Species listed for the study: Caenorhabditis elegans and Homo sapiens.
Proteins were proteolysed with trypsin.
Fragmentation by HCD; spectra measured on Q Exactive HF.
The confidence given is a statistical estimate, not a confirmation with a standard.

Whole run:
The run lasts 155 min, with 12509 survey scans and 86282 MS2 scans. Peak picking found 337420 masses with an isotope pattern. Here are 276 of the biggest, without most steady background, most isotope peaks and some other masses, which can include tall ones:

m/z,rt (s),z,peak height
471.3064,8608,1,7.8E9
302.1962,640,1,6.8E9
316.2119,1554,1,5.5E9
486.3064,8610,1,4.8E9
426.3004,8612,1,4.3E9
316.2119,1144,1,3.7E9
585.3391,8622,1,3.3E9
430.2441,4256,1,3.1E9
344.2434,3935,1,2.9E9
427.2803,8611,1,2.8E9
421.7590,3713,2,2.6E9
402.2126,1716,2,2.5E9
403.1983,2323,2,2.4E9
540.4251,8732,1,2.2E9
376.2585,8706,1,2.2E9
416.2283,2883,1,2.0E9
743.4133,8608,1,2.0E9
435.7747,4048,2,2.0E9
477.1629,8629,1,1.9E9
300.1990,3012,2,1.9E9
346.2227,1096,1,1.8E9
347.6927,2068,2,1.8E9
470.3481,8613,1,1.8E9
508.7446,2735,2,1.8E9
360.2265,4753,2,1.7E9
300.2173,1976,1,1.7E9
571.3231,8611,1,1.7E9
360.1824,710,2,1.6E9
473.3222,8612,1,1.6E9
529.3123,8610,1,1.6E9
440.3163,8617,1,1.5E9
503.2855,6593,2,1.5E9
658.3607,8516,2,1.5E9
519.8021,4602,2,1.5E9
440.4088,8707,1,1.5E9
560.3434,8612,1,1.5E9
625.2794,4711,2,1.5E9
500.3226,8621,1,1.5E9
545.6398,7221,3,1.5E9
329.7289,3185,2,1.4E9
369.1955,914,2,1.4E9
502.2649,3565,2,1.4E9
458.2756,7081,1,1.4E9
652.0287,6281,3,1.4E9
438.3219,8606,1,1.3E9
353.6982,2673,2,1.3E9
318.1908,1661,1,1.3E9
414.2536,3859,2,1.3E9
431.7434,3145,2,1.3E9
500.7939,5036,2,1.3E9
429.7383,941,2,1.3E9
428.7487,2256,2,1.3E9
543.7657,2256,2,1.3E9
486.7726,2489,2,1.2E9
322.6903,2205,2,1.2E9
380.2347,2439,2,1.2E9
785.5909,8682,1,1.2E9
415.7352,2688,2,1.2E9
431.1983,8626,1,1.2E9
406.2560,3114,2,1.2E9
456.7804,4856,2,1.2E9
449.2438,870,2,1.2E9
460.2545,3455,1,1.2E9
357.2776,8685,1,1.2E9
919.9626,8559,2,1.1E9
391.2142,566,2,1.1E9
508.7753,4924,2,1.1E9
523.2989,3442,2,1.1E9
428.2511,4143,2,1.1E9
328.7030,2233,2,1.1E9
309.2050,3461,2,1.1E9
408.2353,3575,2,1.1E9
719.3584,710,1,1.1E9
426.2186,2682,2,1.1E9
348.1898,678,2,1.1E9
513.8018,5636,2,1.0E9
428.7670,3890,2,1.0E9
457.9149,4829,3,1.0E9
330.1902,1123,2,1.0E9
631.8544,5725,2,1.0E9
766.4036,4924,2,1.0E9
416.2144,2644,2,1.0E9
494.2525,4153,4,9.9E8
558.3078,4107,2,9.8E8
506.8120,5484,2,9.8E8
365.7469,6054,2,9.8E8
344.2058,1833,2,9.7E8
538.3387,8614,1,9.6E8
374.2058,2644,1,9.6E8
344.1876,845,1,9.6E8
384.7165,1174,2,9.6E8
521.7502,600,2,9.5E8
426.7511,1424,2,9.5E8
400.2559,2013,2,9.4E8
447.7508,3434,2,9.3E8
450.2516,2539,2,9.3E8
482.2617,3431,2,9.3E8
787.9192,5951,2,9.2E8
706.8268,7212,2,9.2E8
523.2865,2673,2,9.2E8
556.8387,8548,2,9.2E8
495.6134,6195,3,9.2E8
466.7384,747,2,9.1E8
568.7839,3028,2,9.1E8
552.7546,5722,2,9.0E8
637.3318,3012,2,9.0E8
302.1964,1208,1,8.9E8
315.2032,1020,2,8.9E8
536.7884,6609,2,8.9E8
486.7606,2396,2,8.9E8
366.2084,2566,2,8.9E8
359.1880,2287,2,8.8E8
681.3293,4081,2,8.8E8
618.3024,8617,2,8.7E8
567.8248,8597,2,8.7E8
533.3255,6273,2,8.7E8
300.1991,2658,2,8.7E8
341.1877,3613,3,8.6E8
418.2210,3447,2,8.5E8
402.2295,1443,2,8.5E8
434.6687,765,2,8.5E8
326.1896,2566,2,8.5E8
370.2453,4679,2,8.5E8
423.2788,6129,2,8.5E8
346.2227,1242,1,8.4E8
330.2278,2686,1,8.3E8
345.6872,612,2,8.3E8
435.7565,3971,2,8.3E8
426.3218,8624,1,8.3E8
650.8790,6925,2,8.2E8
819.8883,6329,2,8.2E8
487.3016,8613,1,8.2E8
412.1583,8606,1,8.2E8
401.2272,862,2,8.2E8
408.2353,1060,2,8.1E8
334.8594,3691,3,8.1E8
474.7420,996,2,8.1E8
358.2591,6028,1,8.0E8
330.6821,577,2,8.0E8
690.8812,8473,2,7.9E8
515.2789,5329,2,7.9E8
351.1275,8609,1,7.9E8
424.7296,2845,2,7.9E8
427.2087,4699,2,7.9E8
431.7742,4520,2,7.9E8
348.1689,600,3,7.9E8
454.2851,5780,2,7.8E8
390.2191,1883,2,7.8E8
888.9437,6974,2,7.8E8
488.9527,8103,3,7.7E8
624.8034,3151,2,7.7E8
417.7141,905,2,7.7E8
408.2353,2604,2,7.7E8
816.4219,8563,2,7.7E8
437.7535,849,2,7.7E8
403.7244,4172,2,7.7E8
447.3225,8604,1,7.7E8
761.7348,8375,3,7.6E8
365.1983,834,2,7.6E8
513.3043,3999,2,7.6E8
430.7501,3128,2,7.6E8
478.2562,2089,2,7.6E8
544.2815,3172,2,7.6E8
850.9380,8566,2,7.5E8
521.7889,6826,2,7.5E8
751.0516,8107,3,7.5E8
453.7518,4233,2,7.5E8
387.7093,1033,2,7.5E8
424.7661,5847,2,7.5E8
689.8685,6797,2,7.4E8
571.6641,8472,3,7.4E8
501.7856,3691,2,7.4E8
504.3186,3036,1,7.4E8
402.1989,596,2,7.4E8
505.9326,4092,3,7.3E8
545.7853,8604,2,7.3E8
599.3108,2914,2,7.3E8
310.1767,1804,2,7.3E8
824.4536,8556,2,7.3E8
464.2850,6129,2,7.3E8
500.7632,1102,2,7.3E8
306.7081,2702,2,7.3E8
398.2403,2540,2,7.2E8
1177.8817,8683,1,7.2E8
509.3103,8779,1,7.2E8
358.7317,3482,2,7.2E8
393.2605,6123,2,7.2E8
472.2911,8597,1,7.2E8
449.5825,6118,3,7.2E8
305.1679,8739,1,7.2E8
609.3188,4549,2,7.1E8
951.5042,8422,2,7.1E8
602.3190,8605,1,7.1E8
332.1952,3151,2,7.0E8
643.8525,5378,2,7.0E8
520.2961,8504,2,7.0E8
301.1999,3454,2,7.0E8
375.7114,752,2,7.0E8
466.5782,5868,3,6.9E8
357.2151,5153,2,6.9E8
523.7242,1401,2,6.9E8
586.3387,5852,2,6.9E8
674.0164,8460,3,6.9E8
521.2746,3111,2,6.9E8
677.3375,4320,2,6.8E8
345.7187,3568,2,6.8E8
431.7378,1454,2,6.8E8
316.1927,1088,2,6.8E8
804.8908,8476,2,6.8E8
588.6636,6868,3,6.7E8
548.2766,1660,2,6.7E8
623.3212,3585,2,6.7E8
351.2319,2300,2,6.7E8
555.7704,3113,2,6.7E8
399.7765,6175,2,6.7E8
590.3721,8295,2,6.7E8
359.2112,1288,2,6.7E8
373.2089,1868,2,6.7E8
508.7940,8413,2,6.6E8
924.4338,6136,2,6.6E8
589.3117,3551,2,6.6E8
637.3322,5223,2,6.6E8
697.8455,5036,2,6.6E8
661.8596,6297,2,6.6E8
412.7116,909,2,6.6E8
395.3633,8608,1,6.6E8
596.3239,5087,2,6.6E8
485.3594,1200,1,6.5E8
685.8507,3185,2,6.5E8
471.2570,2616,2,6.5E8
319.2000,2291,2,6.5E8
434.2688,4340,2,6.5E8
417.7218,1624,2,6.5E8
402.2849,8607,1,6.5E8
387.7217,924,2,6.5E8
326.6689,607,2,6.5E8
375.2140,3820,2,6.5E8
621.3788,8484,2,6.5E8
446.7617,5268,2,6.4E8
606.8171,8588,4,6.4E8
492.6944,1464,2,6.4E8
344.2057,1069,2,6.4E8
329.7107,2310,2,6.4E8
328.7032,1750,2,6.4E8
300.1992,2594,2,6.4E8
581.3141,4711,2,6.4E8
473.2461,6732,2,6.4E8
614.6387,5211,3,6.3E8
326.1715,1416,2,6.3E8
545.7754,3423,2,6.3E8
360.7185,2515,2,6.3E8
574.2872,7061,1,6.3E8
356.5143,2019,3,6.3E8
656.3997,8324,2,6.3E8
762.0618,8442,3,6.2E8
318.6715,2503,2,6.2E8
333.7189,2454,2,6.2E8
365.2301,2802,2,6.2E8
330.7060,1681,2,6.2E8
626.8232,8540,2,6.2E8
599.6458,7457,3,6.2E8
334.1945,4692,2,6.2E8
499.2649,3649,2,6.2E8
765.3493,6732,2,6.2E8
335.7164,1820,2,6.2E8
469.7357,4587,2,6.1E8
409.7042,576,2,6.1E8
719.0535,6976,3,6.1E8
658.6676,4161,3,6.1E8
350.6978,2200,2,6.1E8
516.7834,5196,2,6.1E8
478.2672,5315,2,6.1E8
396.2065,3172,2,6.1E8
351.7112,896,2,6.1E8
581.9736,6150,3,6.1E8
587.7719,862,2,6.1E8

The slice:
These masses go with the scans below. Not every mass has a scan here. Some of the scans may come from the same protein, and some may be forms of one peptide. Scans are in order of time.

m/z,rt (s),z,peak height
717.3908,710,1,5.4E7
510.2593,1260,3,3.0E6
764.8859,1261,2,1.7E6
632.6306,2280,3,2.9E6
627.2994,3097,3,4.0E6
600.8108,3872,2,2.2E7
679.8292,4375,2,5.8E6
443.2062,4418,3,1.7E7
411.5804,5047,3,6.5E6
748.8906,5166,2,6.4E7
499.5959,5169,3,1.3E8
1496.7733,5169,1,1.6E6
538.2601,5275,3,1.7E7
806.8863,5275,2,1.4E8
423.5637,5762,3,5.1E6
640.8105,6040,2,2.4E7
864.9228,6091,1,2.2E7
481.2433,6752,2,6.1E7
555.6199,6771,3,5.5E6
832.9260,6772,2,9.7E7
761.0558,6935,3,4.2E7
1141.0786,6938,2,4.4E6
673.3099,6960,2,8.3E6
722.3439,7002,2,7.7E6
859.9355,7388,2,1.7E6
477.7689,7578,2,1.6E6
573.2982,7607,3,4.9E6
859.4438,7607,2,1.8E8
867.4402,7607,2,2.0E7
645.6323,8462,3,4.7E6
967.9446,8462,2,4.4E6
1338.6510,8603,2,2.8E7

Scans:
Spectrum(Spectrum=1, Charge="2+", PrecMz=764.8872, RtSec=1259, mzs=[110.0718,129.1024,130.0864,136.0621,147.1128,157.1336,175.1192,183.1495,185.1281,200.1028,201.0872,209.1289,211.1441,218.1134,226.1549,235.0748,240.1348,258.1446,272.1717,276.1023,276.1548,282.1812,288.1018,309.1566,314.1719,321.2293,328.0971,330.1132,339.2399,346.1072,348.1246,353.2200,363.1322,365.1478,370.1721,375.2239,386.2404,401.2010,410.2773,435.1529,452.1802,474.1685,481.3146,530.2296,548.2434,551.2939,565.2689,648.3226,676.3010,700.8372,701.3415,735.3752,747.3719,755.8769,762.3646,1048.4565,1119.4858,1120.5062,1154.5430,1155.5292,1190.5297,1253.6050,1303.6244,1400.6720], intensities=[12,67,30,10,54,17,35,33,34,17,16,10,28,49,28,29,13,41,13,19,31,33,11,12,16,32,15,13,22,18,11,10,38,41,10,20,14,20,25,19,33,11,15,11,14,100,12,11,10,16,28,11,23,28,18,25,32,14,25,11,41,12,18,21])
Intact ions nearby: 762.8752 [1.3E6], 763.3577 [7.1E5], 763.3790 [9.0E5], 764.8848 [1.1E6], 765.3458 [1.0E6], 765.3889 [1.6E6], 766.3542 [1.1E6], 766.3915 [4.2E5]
Fragment assignments:
147.1128	y1+
276.1548	y2+
375.2239	y3+
648.3226	y6+
762.3646	y7+
1048.4565	y10+
1119.4858	y11+
1190.5297	y12+
1303.6244	y13+
1400.6720	y14+
700.8372	y14++
226.1549	b2+
339.2399	b3+
410.2773	b4+
481.3146	b5+
1154.5430	b12+
1253.6050	b13+
129.1024	y1-H2O+
130.0864	y1-NH3+
258.1446	y2-H2O+
209.1289	b2-NH3+
321.2293	b3-H2O+
755.8769	precursor-H2O++
200.1028	internal-AAG
282.1812	internal-PLA
353.2200	internal-PLAA
Leading candidate: KPLAAGNDNSGEVEK - 99%

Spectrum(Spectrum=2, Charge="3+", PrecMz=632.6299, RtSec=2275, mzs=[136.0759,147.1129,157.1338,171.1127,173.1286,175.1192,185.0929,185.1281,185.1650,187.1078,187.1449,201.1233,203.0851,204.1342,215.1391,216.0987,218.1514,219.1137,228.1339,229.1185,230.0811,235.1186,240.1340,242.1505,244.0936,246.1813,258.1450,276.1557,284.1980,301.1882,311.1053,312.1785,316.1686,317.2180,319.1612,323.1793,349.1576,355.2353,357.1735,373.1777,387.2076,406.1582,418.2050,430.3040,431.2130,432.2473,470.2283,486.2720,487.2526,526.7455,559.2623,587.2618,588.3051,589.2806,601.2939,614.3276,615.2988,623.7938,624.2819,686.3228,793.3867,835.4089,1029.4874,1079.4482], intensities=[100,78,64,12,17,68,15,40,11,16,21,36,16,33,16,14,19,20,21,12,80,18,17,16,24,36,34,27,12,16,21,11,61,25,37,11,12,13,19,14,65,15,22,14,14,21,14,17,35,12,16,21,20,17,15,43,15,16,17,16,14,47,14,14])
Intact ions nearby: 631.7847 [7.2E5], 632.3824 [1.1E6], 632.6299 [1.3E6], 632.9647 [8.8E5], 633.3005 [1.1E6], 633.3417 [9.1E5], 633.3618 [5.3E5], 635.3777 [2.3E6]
Fragment assignments:
147.1129	y1+
276.1557	y2+
487.2526	y4+
601.2939	y5+
835.4089	y7+
418.2050	y7++
1029.4874	y9+
686.3228	y12++
793.3867	y14++
311.1053	b2+
258.1450	y2-H2O+
373.1777	y3-NH3+
470.2283	y4-NH3+
136.0759	immonium Y
Leading candidate: YM(ox)TLNEVGHPHNPNEK - 99%

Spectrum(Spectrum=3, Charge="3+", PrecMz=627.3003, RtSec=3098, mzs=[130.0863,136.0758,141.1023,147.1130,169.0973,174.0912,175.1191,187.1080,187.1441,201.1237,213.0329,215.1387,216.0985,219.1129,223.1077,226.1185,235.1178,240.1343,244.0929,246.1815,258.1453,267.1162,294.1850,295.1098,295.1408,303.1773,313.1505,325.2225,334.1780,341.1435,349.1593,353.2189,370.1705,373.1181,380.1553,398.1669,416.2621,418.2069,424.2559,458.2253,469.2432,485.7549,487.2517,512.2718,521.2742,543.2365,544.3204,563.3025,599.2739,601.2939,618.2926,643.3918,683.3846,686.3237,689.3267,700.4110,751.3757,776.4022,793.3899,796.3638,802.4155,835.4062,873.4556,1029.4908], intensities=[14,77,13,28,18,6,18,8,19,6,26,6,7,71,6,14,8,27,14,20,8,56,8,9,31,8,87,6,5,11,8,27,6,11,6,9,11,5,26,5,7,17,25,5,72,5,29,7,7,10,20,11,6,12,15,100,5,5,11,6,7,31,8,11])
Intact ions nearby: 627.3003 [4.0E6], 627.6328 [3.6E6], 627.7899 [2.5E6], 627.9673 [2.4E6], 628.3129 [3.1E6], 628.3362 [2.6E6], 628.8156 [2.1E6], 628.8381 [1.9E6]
Compared with scan 2, the neutral mass is about 15.99 Da lighter. Shared peaks include that scan's y1+, y4+, y5+, y7+, y7++, y9+, y12++ and y14++. Moved by the same mass: scan 2's b2+ to 295.1098.
Fragment assignments:
147.1130	y1+
487.2517	y4+
601.2939	y5+
835.4062	y7+
418.2069	y7++
1029.4908	y9+
686.3237	y12++
793.3899	y14++
295.1098	b2+
130.0863	y1-NH3+
258.1453	y2-H2O+
469.2432	y4-H2O+
267.1162	a2+
341.1435	internal-PNE
349.1593	internal-PHN
458.2253	internal-TLNE
136.0758	immonium Y
Leading candidate: YMTLNEVGHPHNPNEK - 90%

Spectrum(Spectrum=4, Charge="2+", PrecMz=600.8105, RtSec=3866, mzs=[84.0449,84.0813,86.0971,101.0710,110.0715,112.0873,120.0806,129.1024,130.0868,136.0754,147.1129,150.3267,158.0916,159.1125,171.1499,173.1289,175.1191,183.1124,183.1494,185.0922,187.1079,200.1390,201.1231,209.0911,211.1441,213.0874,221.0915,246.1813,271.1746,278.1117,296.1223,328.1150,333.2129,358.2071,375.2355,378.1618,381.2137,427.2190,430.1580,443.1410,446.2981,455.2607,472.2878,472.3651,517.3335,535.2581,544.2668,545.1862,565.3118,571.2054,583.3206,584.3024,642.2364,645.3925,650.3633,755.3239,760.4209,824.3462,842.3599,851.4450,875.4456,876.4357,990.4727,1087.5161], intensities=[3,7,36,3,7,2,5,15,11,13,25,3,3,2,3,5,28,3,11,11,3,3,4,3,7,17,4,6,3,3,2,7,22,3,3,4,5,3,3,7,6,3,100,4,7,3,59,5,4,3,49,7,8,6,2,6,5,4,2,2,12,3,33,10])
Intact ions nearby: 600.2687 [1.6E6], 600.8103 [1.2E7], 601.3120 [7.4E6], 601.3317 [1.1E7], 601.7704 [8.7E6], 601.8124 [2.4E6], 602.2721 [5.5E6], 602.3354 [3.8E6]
Fragment assignments:
147.1129	y1+
246.1813	y2+
333.2129	y3+
446.2981	y4+
517.3335	y5+
645.3925	y6+
760.4209	y7+
875.4456	y8+
990.4727	y9+
544.2668	y10++
211.1441	b2+
755.3239	b7+
129.1024	y1-H2O+
130.0868	y1-NH3+
535.2581	y10-H2O++
183.1494	a2+
159.1125	internal-SV-CO
173.1289	internal-IS-CO
183.1124	internal-IS-H2O
185.0922	internal-PD-CO
187.1079	internal-SV
201.1231	internal-IS
213.0874	internal-PD
328.1150	internal-PDD
430.1580	internal-DDQA
443.1410	internal-PDDD
642.2364	internal-PDDDQA
84.0449	immonium Q-NH3
84.0813	immonium K-NH3
86.0971	immonium L/I
101.0710	immonium Q
Leading candidate: LPDDDQAISVK - 99%

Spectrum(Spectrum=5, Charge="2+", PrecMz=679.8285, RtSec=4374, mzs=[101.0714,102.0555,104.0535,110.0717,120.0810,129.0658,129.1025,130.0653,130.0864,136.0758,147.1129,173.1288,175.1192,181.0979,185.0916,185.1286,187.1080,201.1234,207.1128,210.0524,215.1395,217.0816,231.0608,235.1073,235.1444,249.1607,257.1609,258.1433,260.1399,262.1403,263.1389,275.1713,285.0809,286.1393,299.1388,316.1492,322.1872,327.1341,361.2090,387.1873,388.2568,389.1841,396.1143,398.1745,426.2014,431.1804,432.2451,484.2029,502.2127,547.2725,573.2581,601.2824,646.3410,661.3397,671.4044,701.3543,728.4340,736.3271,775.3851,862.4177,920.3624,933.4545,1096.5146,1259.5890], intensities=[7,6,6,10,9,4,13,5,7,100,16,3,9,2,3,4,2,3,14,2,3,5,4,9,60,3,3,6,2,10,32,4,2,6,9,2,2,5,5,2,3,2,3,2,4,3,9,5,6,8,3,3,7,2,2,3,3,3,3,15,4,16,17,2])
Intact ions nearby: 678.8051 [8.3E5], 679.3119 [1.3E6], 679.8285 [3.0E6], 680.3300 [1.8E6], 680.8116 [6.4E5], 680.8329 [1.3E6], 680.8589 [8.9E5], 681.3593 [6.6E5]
Fragment assignments:
147.1129	y1+
262.1403	y2+
361.2090	y3+
432.2451	y4+
547.2725	y5+
646.3410	y6+
775.3851	y7+
862.4177	y8+
933.4545	y9+
1096.5146	y10+
1259.5890	y11+
263.1389	b2+
426.2014	b3+
129.1025	y1-H2O+
130.0864	y1-NH3+
235.1444	a2+
207.1128	internal-YA-CO
217.0816	internal-SE
235.1073	internal-YA
286.1393	internal-VDA
299.1388	internal-YY-CO
316.1492	internal-SEV
327.1341	internal-YY
387.1873	internal-ASEV
398.1745	internal-YYA
431.1804	internal-SEVD
102.0555	immonium E
136.0758	immonium Y
Leading candidate: VYYASEVDAVDK - 99%

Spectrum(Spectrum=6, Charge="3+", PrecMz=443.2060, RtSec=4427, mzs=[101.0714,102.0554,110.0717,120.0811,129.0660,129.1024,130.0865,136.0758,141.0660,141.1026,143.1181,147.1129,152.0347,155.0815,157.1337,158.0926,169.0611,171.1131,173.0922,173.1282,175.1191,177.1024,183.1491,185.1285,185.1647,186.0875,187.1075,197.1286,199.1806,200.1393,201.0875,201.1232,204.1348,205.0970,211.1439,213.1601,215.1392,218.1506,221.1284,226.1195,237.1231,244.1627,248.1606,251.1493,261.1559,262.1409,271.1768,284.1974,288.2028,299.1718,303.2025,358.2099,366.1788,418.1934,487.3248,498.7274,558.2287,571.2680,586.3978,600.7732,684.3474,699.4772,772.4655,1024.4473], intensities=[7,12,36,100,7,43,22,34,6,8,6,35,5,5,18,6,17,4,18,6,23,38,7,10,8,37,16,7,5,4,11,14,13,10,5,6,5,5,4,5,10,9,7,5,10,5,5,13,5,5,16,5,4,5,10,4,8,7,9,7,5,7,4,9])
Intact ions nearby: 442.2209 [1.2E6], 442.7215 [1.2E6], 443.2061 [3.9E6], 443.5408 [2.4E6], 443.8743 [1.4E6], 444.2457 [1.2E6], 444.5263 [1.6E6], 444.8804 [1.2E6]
Fragment assignments:
147.1129	y1+
262.1409	y2+
418.1934	y6++
129.1024	y1-H2O+
130.0865	y1-NH3+
237.1231	a2+
110.0717	immonium H
136.0758	immonium Y
Leading candidate: TYDLHIC(cam)YDK - 90%

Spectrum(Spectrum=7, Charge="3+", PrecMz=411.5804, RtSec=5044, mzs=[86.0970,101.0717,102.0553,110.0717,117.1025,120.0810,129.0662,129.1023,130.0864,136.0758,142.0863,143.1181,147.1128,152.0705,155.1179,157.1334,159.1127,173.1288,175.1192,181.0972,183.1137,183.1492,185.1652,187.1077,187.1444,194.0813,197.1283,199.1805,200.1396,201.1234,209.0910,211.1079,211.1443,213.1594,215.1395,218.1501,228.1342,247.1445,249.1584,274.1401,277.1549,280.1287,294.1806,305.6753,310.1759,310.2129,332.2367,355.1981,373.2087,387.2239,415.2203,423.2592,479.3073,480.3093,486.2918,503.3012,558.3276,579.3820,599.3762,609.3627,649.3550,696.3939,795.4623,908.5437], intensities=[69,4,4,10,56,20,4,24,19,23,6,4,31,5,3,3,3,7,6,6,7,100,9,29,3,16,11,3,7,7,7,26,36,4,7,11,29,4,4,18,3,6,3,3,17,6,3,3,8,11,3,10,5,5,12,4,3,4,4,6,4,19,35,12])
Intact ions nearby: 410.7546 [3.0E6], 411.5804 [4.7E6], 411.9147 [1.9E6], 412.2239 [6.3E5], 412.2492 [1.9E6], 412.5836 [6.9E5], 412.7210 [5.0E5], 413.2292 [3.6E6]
Fragment assignments:
147.1128	y1+
310.1759	y2+
423.2592	y3+
609.3627	y4+
696.3939	y5+
795.4623	y6+
908.5437	y7+
503.3012	y8++
228.1342	b2+
129.1023	y1-H2O+
130.0864	y1-NH3+
558.3276	y9-H2O++
211.1079	b2-NH3+
200.1396	a2+
310.2129	internal-PIV
355.1981	internal-VSK(cm)-H2O
373.2087	internal-VSK(cm)
387.2239	internal-SK(cm)L
486.2918	internal-IVSK(cm)
86.0970	immonium L/I
101.0717	immonium Q
136.0758	immonium Y
Leading candidate: VQPIVSK(cm)LYK - 75%

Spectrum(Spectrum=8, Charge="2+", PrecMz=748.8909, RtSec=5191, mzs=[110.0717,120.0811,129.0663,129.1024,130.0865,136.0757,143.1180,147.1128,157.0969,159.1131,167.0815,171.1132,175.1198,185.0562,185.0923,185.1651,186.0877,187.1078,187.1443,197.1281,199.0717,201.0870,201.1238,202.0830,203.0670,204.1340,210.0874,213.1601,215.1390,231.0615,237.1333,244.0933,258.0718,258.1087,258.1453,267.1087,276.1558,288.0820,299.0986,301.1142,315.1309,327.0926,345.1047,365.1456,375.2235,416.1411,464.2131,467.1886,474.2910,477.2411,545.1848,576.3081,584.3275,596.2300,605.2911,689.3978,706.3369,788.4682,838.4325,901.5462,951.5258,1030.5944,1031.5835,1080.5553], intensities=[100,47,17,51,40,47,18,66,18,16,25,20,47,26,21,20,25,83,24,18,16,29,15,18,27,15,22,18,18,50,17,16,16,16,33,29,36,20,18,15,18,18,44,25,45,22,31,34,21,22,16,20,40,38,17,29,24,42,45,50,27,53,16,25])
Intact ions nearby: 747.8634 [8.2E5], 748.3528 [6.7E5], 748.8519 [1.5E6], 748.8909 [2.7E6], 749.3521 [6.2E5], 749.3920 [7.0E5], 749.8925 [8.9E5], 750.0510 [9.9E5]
Fragment assignments:
175.1198	y1+
477.2411	y5+
576.3081	y6+
689.3978	y7+
788.4682	y8+
901.5462	y9+
1030.5944	y10+
584.3275	y11++
231.0615	b2+
467.1886	b4+
596.2300	b5+
203.0670	a2+
202.0830	internal-GGS
110.0717	immonium H
Leading candidate: DDVHEIVLVGGSTR - 99%
Probable co-eluting peptide: DDGGAEISNYVVEK, charge 2, m/z 748.35; its peaks: y1+ 147.1128, y2+ 276.1558, b3+ 288.0820, b4+ 345.1047, y3+ 375.2235, b5+ 416.1411, y4+ 474.2910, b6+ 545.1848, y7+ 838.4325, y9+ 1080.5553

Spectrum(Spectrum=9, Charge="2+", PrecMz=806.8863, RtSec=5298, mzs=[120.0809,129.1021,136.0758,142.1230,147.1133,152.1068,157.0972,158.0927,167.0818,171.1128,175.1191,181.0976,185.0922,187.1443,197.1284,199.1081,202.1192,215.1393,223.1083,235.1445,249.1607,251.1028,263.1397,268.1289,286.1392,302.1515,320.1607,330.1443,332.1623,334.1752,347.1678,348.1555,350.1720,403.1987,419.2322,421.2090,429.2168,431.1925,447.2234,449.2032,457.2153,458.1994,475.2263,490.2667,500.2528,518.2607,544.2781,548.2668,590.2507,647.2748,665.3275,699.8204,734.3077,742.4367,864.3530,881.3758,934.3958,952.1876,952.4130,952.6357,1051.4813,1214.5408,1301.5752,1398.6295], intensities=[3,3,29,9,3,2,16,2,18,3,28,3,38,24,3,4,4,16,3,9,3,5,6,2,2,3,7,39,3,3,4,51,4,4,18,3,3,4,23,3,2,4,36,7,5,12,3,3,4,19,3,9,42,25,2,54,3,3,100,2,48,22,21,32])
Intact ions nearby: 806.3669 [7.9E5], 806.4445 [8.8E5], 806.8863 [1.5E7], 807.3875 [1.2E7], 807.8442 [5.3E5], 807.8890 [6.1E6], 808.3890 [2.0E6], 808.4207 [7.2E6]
Fragment assignments:
175.1191	y1+
347.1678	y3+
475.2263	y4+
590.2507	y5+
647.2748	y6+
734.3077	y7+
881.3758	y8+
952.4130	y9+
1051.4813	y10+
1214.5408	y11+
1301.5752	y12+
1398.6295	y13+
699.8204	y13++
215.1393	b2+
158.0927	y1-NH3+
330.1443	y3-NH3+
457.2153	y4-H2O+
458.1994	y4-NH3+
864.3530	y8-NH3+
934.3958	y9-H2O+
197.1284	b2-H2O+
544.2781	b5-H2O+
187.1443	a2+
157.0972	internal-PS-CO
167.0818	internal-PS-H2O
171.1128	internal-VA
181.0976	internal-TP-H2O
185.0922	internal-PS
199.1081	internal-TP
223.1083	internal-SY-CO
235.1445	internal-YV-CO
251.1028	internal-SY
263.1397	internal-YV
268.1289	internal-TPS-H2O
286.1392	internal-TPS
332.1623	internal-SYV-H2O
334.1752	internal-YVA
348.1555	internal-PSY
350.1720	internal-SYV
421.2090	internal-SYVA
447.2234	internal-PSYV
449.2032	internal-TPSY
518.2607	internal-PSYVA
665.3275	internal-PSYVAF
120.0809	immonium F
136.0758	immonium Y
Leading candidate: ITPSYVAFSGDQGDR - 99%

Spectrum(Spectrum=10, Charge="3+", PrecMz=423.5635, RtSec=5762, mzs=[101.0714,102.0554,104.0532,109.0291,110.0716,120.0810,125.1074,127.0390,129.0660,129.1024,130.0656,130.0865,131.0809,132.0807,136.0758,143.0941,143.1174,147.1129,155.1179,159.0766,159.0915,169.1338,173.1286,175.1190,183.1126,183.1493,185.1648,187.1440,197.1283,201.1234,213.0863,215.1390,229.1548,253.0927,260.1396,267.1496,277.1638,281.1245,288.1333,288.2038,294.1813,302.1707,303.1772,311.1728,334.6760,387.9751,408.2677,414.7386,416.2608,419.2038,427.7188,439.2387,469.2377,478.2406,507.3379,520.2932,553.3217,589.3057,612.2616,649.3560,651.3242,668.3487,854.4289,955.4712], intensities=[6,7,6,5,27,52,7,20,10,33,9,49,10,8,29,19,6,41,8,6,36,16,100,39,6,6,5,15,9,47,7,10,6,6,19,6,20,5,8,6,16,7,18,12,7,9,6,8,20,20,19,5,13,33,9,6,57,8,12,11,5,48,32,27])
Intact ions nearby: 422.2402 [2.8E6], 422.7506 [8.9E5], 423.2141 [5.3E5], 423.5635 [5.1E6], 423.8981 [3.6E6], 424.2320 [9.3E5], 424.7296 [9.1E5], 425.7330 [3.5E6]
Fragment assignments:
175.1190	y1+
303.1772	y2+
416.2608	y3+
553.3217	y4+
277.1638	y4++
668.3487	y5+
334.6760	y5++
854.4289	y6+
427.7188	y6++
955.4712	y7+
478.2406	y7++
201.1234	b2+
651.3242	y5-NH3+
419.2038	y6-NH3++
469.2377	y7-H2O++
183.1126	b2-H2O+
173.1286	a2+
187.1440	internal-LT-CO
197.1283	internal-LT-H2O
215.1390	internal-LT
253.0927	internal-DH
260.1396	internal-TW-CO
288.1333	internal-TW
302.1707	internal-SLT
101.0714	immonium Q
110.0716	immonium H
159.0915	immonium W
Leading candidate: LSLTWDHLQR - 99%

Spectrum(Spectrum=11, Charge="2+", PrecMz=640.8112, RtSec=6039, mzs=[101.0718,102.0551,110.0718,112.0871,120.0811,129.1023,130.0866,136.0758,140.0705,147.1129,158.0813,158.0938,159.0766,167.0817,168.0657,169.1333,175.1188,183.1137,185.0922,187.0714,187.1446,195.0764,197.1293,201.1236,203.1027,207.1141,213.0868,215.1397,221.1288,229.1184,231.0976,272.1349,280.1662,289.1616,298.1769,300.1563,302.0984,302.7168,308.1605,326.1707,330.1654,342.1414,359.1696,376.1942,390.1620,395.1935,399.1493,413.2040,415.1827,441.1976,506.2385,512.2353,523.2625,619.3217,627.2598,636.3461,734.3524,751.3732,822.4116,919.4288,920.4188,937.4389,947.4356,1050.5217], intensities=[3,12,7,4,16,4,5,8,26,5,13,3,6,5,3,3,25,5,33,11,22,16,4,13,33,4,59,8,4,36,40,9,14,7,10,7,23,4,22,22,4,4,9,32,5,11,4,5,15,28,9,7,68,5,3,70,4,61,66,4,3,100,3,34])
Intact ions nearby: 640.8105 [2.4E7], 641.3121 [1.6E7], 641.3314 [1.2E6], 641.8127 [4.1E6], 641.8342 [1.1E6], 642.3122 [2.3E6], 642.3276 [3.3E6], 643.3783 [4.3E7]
Fragment assignments:
175.1188	y1+
289.1616	y2+
376.1942	y3+
523.2625	y4+
636.3461	y5+
751.3732	y6+
822.4116	y7+
937.4389	y8+
1050.5217	y9+
231.0976	b2+
158.0938	y1-NH3+
272.1349	y2-NH3+
359.1696	y3-NH3+
506.2385	y4-NH3+
619.3217	y5-NH3+
734.3524	y6-NH3+
919.4288	y8-H2O+
920.4188	y8-NH3+
213.0868	b2-H2O+
326.1707	b3-H2O+
441.1976	b4-H2O+
512.2353	b5-H2O+
627.2598	b6-H2O+
102.0551	a1+
203.1027	a2+
159.0766	internal-DA-CO
187.0714	internal-DA
187.1446	internal-TI-CO
197.1293	internal-TI-H2O
201.1236	internal-ID-CO
215.1397	internal-TI
229.1184	internal-ID
300.1563	internal-IDA
302.0984	internal-DAD
330.1654	internal-TID
415.1827	internal-IDAD
112.0871	immonium R-NH3
120.0811	immonium F
Leading candidate: ETIDADIFSNR - 99%

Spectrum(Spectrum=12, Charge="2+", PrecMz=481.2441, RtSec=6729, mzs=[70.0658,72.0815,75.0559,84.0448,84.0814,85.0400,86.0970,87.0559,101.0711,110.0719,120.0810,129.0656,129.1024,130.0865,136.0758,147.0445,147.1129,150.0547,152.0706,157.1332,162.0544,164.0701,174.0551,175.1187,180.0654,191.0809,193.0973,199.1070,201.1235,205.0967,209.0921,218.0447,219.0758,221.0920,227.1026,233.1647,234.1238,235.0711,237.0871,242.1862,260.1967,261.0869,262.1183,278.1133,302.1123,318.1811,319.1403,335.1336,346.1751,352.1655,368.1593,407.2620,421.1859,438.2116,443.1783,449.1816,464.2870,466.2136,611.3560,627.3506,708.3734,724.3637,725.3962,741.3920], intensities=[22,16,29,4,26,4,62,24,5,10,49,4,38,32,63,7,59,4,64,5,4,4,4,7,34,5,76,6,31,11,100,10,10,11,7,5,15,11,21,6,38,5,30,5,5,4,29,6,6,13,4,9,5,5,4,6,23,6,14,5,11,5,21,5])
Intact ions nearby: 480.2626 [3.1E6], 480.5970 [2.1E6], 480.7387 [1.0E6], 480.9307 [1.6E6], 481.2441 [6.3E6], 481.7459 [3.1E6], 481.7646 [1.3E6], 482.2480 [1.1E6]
Fragment assignments: nothing assigned
Leading candidate: unidentified

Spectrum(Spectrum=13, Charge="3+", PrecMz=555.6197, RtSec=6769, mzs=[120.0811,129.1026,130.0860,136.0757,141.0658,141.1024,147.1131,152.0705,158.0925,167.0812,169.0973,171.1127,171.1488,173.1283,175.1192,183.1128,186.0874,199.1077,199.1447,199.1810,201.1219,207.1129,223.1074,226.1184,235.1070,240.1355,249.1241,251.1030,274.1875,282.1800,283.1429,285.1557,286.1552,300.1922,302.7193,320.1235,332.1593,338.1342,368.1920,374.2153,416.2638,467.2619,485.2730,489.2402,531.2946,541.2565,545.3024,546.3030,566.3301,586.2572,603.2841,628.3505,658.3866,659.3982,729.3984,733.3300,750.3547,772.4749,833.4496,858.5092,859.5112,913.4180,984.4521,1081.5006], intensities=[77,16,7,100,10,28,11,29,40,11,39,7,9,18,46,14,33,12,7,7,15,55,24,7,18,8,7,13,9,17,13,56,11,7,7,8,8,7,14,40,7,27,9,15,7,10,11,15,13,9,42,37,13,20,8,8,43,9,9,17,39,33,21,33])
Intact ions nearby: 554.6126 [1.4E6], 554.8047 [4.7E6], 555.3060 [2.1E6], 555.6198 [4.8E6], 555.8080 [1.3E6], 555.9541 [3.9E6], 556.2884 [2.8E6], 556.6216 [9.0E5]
Fragment assignments:
175.1192	y1+
374.2153	y3+
489.2402	y4+
603.2841	y5+
750.3547	y6+
913.4180	y7+
984.4521	y8+
1081.5006	y9+
541.2565	y9++
186.0874	b2+
285.1557	b3+
485.2730	b5+
586.2572	y5-NH3+
733.3300	y6-NH3+
467.2619	b5-H2O+
566.3301	b6-H2O+
158.0925	a2+
141.1024	internal-PA-CO
169.0973	internal-PA
171.1127	internal-AV
171.1488	internal-VV-CO
173.1283	internal-VT-CO
183.1128	internal-VT-H2O
199.1447	internal-VV
201.1219	internal-VT
207.1129	internal-AY-CO
235.1070	internal-AY
282.1800	internal-VVT-H2O
300.1922	internal-VVT
332.1593	internal-PAY
120.0811	immonium F
136.0757	immonium Y
Leading candidate: NAVVTVPAYFNDAQR - 99%

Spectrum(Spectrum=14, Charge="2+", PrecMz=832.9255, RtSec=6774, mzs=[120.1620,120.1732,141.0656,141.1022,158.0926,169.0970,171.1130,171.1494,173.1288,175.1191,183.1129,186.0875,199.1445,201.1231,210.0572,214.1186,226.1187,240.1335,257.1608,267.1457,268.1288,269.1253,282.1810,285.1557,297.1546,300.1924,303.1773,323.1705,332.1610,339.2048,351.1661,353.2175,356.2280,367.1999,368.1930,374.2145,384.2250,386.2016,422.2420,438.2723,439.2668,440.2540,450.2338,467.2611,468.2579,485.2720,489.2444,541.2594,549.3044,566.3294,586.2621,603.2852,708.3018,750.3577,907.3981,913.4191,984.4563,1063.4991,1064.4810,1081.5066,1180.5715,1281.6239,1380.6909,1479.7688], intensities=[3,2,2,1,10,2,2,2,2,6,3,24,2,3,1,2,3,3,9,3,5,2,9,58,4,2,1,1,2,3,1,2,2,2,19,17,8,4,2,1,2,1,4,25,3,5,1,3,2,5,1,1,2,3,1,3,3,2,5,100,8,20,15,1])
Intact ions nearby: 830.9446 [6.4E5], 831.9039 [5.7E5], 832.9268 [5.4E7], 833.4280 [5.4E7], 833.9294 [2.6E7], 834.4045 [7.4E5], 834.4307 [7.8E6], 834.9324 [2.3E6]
The same neutral mass as scan 13, at another charge and at about the same time. Recurring here: that scan's y3+, y4+, y5+, y6+, y7+, y8+, y9+ and y9++.
Fragment assignments:
175.1191	y1+
303.1773	y2+
374.2145	y3+
489.2444	y4+
603.2852	y5+
750.3577	y6+
913.4191	y7+
984.4563	y8+
1081.5066	y9+
541.2594	y9++
1180.5715	y10+
1281.6239	y11+
1380.6909	y12+
1479.7688	y13+
186.0875	b2+
285.1557	b3+
384.2250	b4+
485.2720	b5+
586.2621	y5-NH3+
1063.4991	y9-H2O+
1064.4810	y9-NH3+
267.1457	b3-H2O+
268.1288	b3-NH3+
367.1999	b4-NH3+
467.2611	b5-H2O+
566.3294	b6-H2O+
158.0926	a2+
257.1608	a3+
356.2280	a4+
141.1022	internal-PA-CO
169.0970	internal-PA
171.1130	internal-AV
171.1494	internal-VV-CO
173.1288	internal-VT-CO
183.1129	internal-VT-H2O
199.1445	internal-VV
201.1231	internal-VT
282.1810	internal-VVT-H2O
300.1924	internal-VVT
332.1610	internal-PAY
708.3018	internal-PAYFND
Leading candidate: NAVVTVPAYFNDAQR - 99%

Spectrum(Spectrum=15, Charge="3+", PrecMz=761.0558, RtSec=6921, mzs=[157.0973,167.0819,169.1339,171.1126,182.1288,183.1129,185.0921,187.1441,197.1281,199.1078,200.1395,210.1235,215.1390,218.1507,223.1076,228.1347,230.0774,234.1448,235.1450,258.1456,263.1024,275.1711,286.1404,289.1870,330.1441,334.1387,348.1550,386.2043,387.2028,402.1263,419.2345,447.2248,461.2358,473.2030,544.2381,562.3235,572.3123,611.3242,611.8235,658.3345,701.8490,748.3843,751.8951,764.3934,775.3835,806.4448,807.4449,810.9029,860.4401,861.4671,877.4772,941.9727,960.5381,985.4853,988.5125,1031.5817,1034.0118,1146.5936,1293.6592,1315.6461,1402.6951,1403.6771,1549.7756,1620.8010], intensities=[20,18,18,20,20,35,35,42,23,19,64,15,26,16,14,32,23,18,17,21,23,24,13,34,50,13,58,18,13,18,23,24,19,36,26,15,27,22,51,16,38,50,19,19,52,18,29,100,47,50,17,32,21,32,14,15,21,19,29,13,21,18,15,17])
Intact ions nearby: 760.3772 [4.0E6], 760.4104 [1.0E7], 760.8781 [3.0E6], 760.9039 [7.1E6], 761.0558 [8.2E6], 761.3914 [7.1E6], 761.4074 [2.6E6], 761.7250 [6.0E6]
Relative to scan 9, the neutral mass is about 668.39 Da heavier. Shared peaks include scan 9's b2+. Moved by the same mass, divided by the ion's charge: that scan's y7+ to 1402.6951 (y14+ here), y8+ to 1549.7756 (y15+ here), y9+ to 1620.8010 (y16+ here), y13++ to 1034.0118 (y20++ here).
Fragment assignments:
218.1507	y2+
289.1870	y3+
461.2358	y5+
572.3123	y11++
658.3345	y13++
1402.6951	y14+
701.8490	y14++
1549.7756	y15+
775.3835	y15++
1620.8010	y16+
810.9029	y16++
860.4401	y17++
941.9727	y18++
985.4853	y19++
1034.0118	y20++
215.1390	b2+
200.1395	y2-H2O+
386.2043	y4-H2O+
197.1281	b2-H2O+
187.1441	a2+
286.1404	internal-TPS
330.1441	internal-PSY-H2O
348.1550	internal-PSY
447.2248	internal-PSYV
Leading candidate: ITPSYVAFSGDQGDRLIGDAAK - 99%

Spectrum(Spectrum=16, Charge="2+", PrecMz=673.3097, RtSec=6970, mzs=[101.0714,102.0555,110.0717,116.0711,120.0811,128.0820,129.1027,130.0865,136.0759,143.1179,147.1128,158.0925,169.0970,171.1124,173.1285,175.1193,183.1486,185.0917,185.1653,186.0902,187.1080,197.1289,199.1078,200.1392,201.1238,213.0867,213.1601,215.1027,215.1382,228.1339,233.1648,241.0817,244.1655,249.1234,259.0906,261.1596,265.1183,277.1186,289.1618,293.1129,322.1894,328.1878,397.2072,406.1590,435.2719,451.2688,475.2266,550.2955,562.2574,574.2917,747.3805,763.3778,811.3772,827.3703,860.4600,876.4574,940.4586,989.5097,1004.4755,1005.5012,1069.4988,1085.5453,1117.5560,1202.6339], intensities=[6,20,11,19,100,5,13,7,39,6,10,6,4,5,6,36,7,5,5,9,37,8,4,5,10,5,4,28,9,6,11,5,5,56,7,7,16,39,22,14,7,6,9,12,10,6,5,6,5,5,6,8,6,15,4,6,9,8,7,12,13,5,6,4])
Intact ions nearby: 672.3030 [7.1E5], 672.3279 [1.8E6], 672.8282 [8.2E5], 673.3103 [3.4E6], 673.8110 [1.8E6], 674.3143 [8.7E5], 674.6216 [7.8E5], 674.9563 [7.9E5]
Fragment assignments:
175.1193	y1+
322.1894	y2+
435.2719	y3+
550.2955	y4+
827.3703	y6+
940.4586	y7+
1069.4988	y8+
277.1186	b2+
406.1590	b3+
158.0925	y1-NH3+
249.1234	a2+
102.0555	immonium E
120.0811	immonium F
Leading candidate: FEELNM(diox)DLFR - 90%

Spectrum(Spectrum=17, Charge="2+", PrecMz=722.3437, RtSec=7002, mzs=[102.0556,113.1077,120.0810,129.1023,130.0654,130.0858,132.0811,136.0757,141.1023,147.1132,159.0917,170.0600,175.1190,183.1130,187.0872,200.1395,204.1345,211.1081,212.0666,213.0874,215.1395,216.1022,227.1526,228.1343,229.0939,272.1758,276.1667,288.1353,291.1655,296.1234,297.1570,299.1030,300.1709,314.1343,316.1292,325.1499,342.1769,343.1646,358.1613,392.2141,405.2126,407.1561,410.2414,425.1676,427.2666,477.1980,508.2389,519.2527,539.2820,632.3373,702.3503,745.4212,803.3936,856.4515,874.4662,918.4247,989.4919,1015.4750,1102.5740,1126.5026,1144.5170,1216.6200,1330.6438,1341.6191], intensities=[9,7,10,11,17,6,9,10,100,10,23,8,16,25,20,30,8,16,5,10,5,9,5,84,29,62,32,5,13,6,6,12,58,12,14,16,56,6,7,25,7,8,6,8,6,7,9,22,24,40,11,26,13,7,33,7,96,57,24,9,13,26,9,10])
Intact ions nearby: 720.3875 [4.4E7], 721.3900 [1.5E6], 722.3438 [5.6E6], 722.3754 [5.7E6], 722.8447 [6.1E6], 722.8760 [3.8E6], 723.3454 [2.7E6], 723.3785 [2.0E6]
Fragment assignments:
147.1132	y1+
204.1345	y2+
291.1655	y3+
392.2141	y4+
539.2820	y5+
702.3503	y6+
803.3936	y7+
918.4247	y8+
1015.4750	y9+
508.2389	y9++
1144.5170	y10+
300.1709	b2+
129.1023	y1-H2O+
130.0858	y1-NH3+
343.1646	y6-NH3++
1126.5026	y10-H2O+
272.1758	a2+
296.1234	internal-PDT-H2O
314.1343	internal-PDT
477.1980	internal-PDTY
102.0556	immonium E
120.0810	immonium F
136.0757	immonium Y
159.0917	immonium W
Leading candidate: IWEPDTYFTSGK - 99%

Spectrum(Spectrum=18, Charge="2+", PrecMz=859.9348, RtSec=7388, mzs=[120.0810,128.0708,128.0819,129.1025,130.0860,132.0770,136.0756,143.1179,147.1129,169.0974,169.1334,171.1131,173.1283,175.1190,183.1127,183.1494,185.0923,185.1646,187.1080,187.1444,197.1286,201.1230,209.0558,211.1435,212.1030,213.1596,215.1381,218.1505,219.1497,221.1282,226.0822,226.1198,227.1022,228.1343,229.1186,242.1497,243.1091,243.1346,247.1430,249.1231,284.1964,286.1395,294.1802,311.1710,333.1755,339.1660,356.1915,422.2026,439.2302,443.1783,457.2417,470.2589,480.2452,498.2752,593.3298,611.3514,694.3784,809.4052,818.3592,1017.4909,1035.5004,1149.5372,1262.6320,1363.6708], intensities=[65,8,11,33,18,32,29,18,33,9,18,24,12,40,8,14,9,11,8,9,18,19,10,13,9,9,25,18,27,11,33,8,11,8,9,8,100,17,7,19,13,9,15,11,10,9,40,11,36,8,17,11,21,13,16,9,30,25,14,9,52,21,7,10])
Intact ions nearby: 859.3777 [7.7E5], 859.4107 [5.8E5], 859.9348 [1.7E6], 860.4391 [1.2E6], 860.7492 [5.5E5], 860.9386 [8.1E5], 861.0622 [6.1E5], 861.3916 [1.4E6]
Fragment assignments:
147.1129	y1+
218.1505	y2+
333.1755	y3+
480.2452	y4+
593.3298	y5+
694.3784	y6+
809.4052	y7+
1035.5004	y9+
1149.5372	y10+
1262.6320	y11+
1363.6708	y12+
243.1091	b2+
356.1915	b3+
457.2417	b4+
129.1025	y1-H2O+
130.0860	y1-NH3+
201.1230	y2-NH3+
1017.4909	y9-H2O+
226.0822	b2-NH3+
339.1660	b3-NH3+
439.2302	b4-H2O+
187.1444	internal-LT-CO
197.1286	internal-LT-H2O
212.1030	internal-NP
215.1381	internal-LT
227.1022	internal-PE
228.1343	internal-IN
242.1497	internal-QL
443.1783	internal-PEN(deam)T
120.0810	immonium F
Leading candidate: NQLTINPEN(deam)TIFDAK - 99%

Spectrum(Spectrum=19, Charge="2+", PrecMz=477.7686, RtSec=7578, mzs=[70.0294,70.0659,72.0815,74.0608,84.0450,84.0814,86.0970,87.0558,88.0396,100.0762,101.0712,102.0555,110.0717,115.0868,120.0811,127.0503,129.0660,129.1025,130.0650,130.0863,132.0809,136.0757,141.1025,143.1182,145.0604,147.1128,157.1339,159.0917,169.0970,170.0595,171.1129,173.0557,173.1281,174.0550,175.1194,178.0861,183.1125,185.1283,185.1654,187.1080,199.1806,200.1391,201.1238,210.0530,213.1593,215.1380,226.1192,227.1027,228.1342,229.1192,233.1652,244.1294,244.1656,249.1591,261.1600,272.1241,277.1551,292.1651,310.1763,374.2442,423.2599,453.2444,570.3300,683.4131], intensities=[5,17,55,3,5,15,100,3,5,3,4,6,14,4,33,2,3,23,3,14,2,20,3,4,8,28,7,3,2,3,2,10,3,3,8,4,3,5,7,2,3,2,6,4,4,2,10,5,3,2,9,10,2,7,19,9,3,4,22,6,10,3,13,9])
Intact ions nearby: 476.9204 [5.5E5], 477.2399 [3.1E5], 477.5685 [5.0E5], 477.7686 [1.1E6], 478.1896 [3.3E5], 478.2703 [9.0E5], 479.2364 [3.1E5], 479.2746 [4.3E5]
Fragment assignments:
147.1128	y1+
310.1763	y2+
423.2599	y3+
570.3300	y4+
683.4131	y5+
173.0557	b2+
272.1241	b3+
129.1025	y1-H2O+
130.0863	y1-NH3+
292.1651	y2-H2O+
277.1551	y4-NH3++
88.0396	a1+
145.0604	a2+
244.1294	a3+
185.1654	internal-VI-CO
213.1593	internal-VI
233.1652	internal-IF-CO
261.1600	internal-IF
374.2442	internal-IFL
72.0815	immonium V
84.0814	immonium K-NH3
86.0970	immonium L/I
120.0811	immonium F
136.0757	immonium Y
Leading candidate: N(deam)GVIFLYK - 98%

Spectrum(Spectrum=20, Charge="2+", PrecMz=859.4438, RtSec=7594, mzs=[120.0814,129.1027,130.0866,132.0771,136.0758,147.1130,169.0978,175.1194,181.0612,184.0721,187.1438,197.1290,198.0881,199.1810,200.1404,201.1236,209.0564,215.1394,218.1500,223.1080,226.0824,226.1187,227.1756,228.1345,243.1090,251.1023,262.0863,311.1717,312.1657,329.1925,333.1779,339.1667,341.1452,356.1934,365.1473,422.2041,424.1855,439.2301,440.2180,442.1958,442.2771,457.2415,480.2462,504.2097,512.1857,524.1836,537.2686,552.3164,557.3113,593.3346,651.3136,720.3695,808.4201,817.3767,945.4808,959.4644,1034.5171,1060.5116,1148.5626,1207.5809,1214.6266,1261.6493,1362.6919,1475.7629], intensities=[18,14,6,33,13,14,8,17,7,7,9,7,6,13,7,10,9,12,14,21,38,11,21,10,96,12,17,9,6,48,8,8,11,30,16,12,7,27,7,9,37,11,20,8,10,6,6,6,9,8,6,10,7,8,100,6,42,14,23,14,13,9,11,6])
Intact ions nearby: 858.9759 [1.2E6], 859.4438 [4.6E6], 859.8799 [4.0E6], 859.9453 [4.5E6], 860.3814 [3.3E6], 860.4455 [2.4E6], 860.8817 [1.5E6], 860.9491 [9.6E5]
Relative to scan 18, this peptide measures about 0.98 Da lighter. Recurring here: that scan's b2+, b3+, b4+, y1+, y2+, y3+, y4+ and y5+. Moved by the same mass: scan 18's y7+ to 808.4201, y9+ to 1034.5171, y10+ to 1148.5626, y11+ to 1261.6493, y12+ to 1362.6919.
Fragment assignments:
147.1130	y1+
218.1500	y2+
333.1779	y3+
480.2462	y4+
593.3346	y5+
808.4201	y7+
1034.5171	y9+
1148.5626	y10+
1261.6493	y11+
1362.6919	y12+
243.1090	b2+
356.1934	b3+
457.2415	b4+
129.1027	y1-H2O+
130.0866	y1-NH3+
200.1404	y2-H2O+
201.1236	y2-NH3+
226.0824	b2-NH3+
339.1667	b3-NH3+
439.2301	b4-H2O+
440.2180	b4-NH3+
552.3164	b5-H2O+
187.1438	internal-LT-CO
197.1290	internal-LT-H2O
215.1394	internal-LT
228.1345	internal-IN
341.1452	internal-NPE
442.1958	internal-PENT
120.0814	immonium F
Leading candidate: NQLTINPENTIFDAK - 99%

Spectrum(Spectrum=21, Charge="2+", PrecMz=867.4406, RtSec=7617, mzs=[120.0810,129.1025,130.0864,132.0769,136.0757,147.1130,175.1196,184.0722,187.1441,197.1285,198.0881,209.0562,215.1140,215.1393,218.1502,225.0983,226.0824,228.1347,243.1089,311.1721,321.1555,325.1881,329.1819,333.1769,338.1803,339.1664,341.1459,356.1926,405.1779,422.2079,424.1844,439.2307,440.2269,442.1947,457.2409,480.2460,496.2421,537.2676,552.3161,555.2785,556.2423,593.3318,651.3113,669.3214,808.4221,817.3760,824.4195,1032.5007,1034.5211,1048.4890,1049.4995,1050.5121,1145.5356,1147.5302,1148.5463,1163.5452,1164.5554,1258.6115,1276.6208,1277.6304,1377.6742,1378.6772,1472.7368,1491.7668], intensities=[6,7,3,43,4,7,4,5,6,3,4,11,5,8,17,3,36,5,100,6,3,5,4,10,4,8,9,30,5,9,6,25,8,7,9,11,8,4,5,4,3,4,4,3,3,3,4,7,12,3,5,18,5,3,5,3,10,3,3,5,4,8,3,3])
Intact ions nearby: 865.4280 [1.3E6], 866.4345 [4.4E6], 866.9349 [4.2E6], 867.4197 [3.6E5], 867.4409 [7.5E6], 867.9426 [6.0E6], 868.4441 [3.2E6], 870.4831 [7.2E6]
Compared with scan 20, the neutral mass is about 15.99 Da heavier. Recurring here: that scan's b3+, b4+, y1+, y2+, y3+, y4+, y5+ and y7+. Shifted by that mass: that scan's y9+ to 1050.5121, y10+ to 1164.5554, y11+ to 1277.6304, y12+ to 1378.6772.
Fragment assignments:
147.1130	y1+
218.1502	y2+
333.1769	y3+
480.2460	y4+
593.3318	y5+
808.4221	y7+
1050.5121	y9+
1164.5554	y10+
1277.6304	y11+
1378.6772	y12+
1491.7668	y13+
243.1089	b2+
356.1926	b3+
457.2409	b4+
129.1025	y1-H2O+
130.0864	y1-NH3+
1032.5007	y9-H2O+
1147.5302	y10-NH3+
225.0983	b2-H2O+
226.0824	b2-NH3+
338.1803	b3-H2O+
339.1664	b3-NH3+
439.2307	b4-H2O+
552.3161	b5-H2O+
215.1140	a2+
187.1441	internal-LT-CO
197.1285	internal-LT-H2O
215.1393	internal-LT
228.1347	internal-IN
311.1721	internal-TIN-H2O
329.1819	internal-TIN
120.0810	immonium F
Leading candidate: NQLTINP(ox)ENTIFDAK - 70%

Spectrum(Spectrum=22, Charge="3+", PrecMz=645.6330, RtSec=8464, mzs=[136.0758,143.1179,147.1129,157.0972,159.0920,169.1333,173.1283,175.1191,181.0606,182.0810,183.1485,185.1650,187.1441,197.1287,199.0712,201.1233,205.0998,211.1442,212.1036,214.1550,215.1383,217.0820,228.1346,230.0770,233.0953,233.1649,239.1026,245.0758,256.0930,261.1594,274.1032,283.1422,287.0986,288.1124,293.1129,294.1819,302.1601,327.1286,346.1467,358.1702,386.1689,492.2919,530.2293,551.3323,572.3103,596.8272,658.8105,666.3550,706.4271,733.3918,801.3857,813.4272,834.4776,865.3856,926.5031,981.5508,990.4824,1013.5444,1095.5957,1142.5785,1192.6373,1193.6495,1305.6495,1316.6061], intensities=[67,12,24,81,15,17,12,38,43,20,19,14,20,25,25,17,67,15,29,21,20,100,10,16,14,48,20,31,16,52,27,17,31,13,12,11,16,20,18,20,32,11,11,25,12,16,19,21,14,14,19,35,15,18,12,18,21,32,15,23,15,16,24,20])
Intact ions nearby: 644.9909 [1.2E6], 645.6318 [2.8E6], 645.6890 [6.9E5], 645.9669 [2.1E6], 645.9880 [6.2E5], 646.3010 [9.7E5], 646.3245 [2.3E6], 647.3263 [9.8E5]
Fragment assignments:
147.1129	y1+
551.3323	y4+
666.3550	y5+
813.4272	y6+
926.5031	y7+
1013.5444	y8+
1142.5785	y9+
1305.6495	y10+
245.0758	b2+
217.0820	a2+
274.1032	a3+
230.0770	internal-GGD
287.0986	internal-GGGD
136.0758	immonium Y
Leading candidate: DEGGGDVYESIFDFTRK - 99%

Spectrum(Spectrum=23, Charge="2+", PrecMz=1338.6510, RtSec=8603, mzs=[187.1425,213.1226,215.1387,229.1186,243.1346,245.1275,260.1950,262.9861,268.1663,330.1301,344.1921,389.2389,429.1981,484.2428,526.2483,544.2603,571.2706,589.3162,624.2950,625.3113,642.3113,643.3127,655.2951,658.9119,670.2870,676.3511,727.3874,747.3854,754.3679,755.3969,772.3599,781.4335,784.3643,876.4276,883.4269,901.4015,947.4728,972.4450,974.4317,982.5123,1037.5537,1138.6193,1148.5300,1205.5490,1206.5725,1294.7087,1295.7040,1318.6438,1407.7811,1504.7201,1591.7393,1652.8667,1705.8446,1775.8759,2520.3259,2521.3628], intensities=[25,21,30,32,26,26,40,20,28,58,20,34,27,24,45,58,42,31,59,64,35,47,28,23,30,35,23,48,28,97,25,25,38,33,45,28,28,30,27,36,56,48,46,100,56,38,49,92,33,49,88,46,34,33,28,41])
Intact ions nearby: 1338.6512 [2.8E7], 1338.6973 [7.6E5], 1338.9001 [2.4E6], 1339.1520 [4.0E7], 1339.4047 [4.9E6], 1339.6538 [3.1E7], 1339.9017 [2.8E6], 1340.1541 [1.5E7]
Fragment assignments:
260.1950	y2+
389.2389	y3+
589.3162	y5+
676.3511	y6+
747.3854	y7+
876.4276	y8+
947.4728	y9+
1148.5300	y11+
1205.5490	y12+
1318.6438	y13+
1504.7201	y14+
1591.7393	y15+
1775.8759	y17+
215.1387	b2+
544.2603	b5+
772.3599	b7+
901.4015	b8+
972.4450	b9+
526.2483	b5-H2O+
625.3113	b6-H2O+
754.3679	b7-H2O+
187.1425	a2+
229.1186	internal-VE
243.1346	internal-IE
330.1301	internal-EEA
429.1981	internal-EEAV
Leading candidate: TIEEAVEEAISWLGSNAEASAEELK - 99%

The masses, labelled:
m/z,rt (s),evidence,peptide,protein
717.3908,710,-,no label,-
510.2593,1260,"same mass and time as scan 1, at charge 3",KPLAAGNDNSGEVEK,atg-3
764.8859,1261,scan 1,KPLAAGNDNSGEVEK,atg-3
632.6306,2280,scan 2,YM(ox)TLNEVGHPHNPNEK,eol-1
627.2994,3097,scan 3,YMTLNEVGHPHNPNEK,eol-1
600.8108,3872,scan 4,LPDDDQAISVK,eol-1
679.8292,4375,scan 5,VYYASEVDAVDK,eol-1
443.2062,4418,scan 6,TYDLHIC(cam)YDK,atg-3
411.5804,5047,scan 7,VQPIVSK(cm)LYK (uncertain),"hsp-3, if the peptide is right"
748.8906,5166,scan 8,DDVHEIVLVGGSTR,hsp-3
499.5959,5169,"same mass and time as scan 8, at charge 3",DDVHEIVLVGGSTR,hsp-3
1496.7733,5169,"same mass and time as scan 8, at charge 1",DDVHEIVLVGGSTR,hsp-3
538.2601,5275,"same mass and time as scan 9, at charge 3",ITPSYVAFSGDQGDR,hsp-3
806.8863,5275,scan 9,ITPSYVAFSGDQGDR,hsp-3
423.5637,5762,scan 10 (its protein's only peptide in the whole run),LSLTWDHLQR,tsp-21 (rests on one peptide)
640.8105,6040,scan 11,ETIDADIFSNR,eol-1
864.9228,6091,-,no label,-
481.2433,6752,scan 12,no label,-
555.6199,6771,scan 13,NAVVTVPAYFNDAQR,hsp-3
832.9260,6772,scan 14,NAVVTVPAYFNDAQR,hsp-3
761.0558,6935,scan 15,ITPSYVAFSGDQGDRLIGDAAK,hsp-3
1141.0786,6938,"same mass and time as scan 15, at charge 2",ITPSYVAFSGDQGDRLIGDAAK,hsp-3
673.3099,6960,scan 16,FEELNM(diox)DLFR,hsp-3 (or a close relative)
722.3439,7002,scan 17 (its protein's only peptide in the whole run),IWEPDTYFTSGK,lgc-34 (rests on one peptide)
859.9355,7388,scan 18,NQLTINPEN(deam)TIFDAK,hsp-3 (or a close relative)
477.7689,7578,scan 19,N(deam)GVIFLYK,eol-1
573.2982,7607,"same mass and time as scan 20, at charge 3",NQLTINPENTIFDAK,hsp-3 (or a close relative)
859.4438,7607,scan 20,NQLTINPENTIFDAK,hsp-3 (or a close relative)
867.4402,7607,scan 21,NQLTINP(ox)ENTIFDAK (uncertain),"hsp-3 (or a close relative), if the peptide is right"
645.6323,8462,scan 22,DEGGGDVYESIFDFTRK,eol-1
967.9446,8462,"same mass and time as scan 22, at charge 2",DEGGGDVYESIFDFTRK,eol-1
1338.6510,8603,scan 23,TIEEAVEEAISWLGSNAEASAEELK,hsp-3

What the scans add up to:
- Scans 1 and 6: 2 peptides of Ubiquitin-like-conjugating enzyme ATG3 (atg-3, Q9N369). These scans cover residues 174-188 and 191-200 of its 305 residues.
- Scans 2, 3, 4, 5, 11, 19 and 22: 6 peptides of Decapping nuclease (eol-1, A5JYX9). These scans cover residues 55-71, 81-91, 116-123, 141-156, 180-191 and 277-287 of its 316 residues.
- Scans 8, 9, 13, 14, 15, 16, 18, 20 and 23: 7 peptides of Heat shock 70 kDa protein C (hsp-3, P27420). These scans cover residues 66-102, 172-186, 332-341, 359-372 and 598-622 of its 661 residues. 2 of the peptides could also come from a close relative. Scans 7 and 21 may belong here too.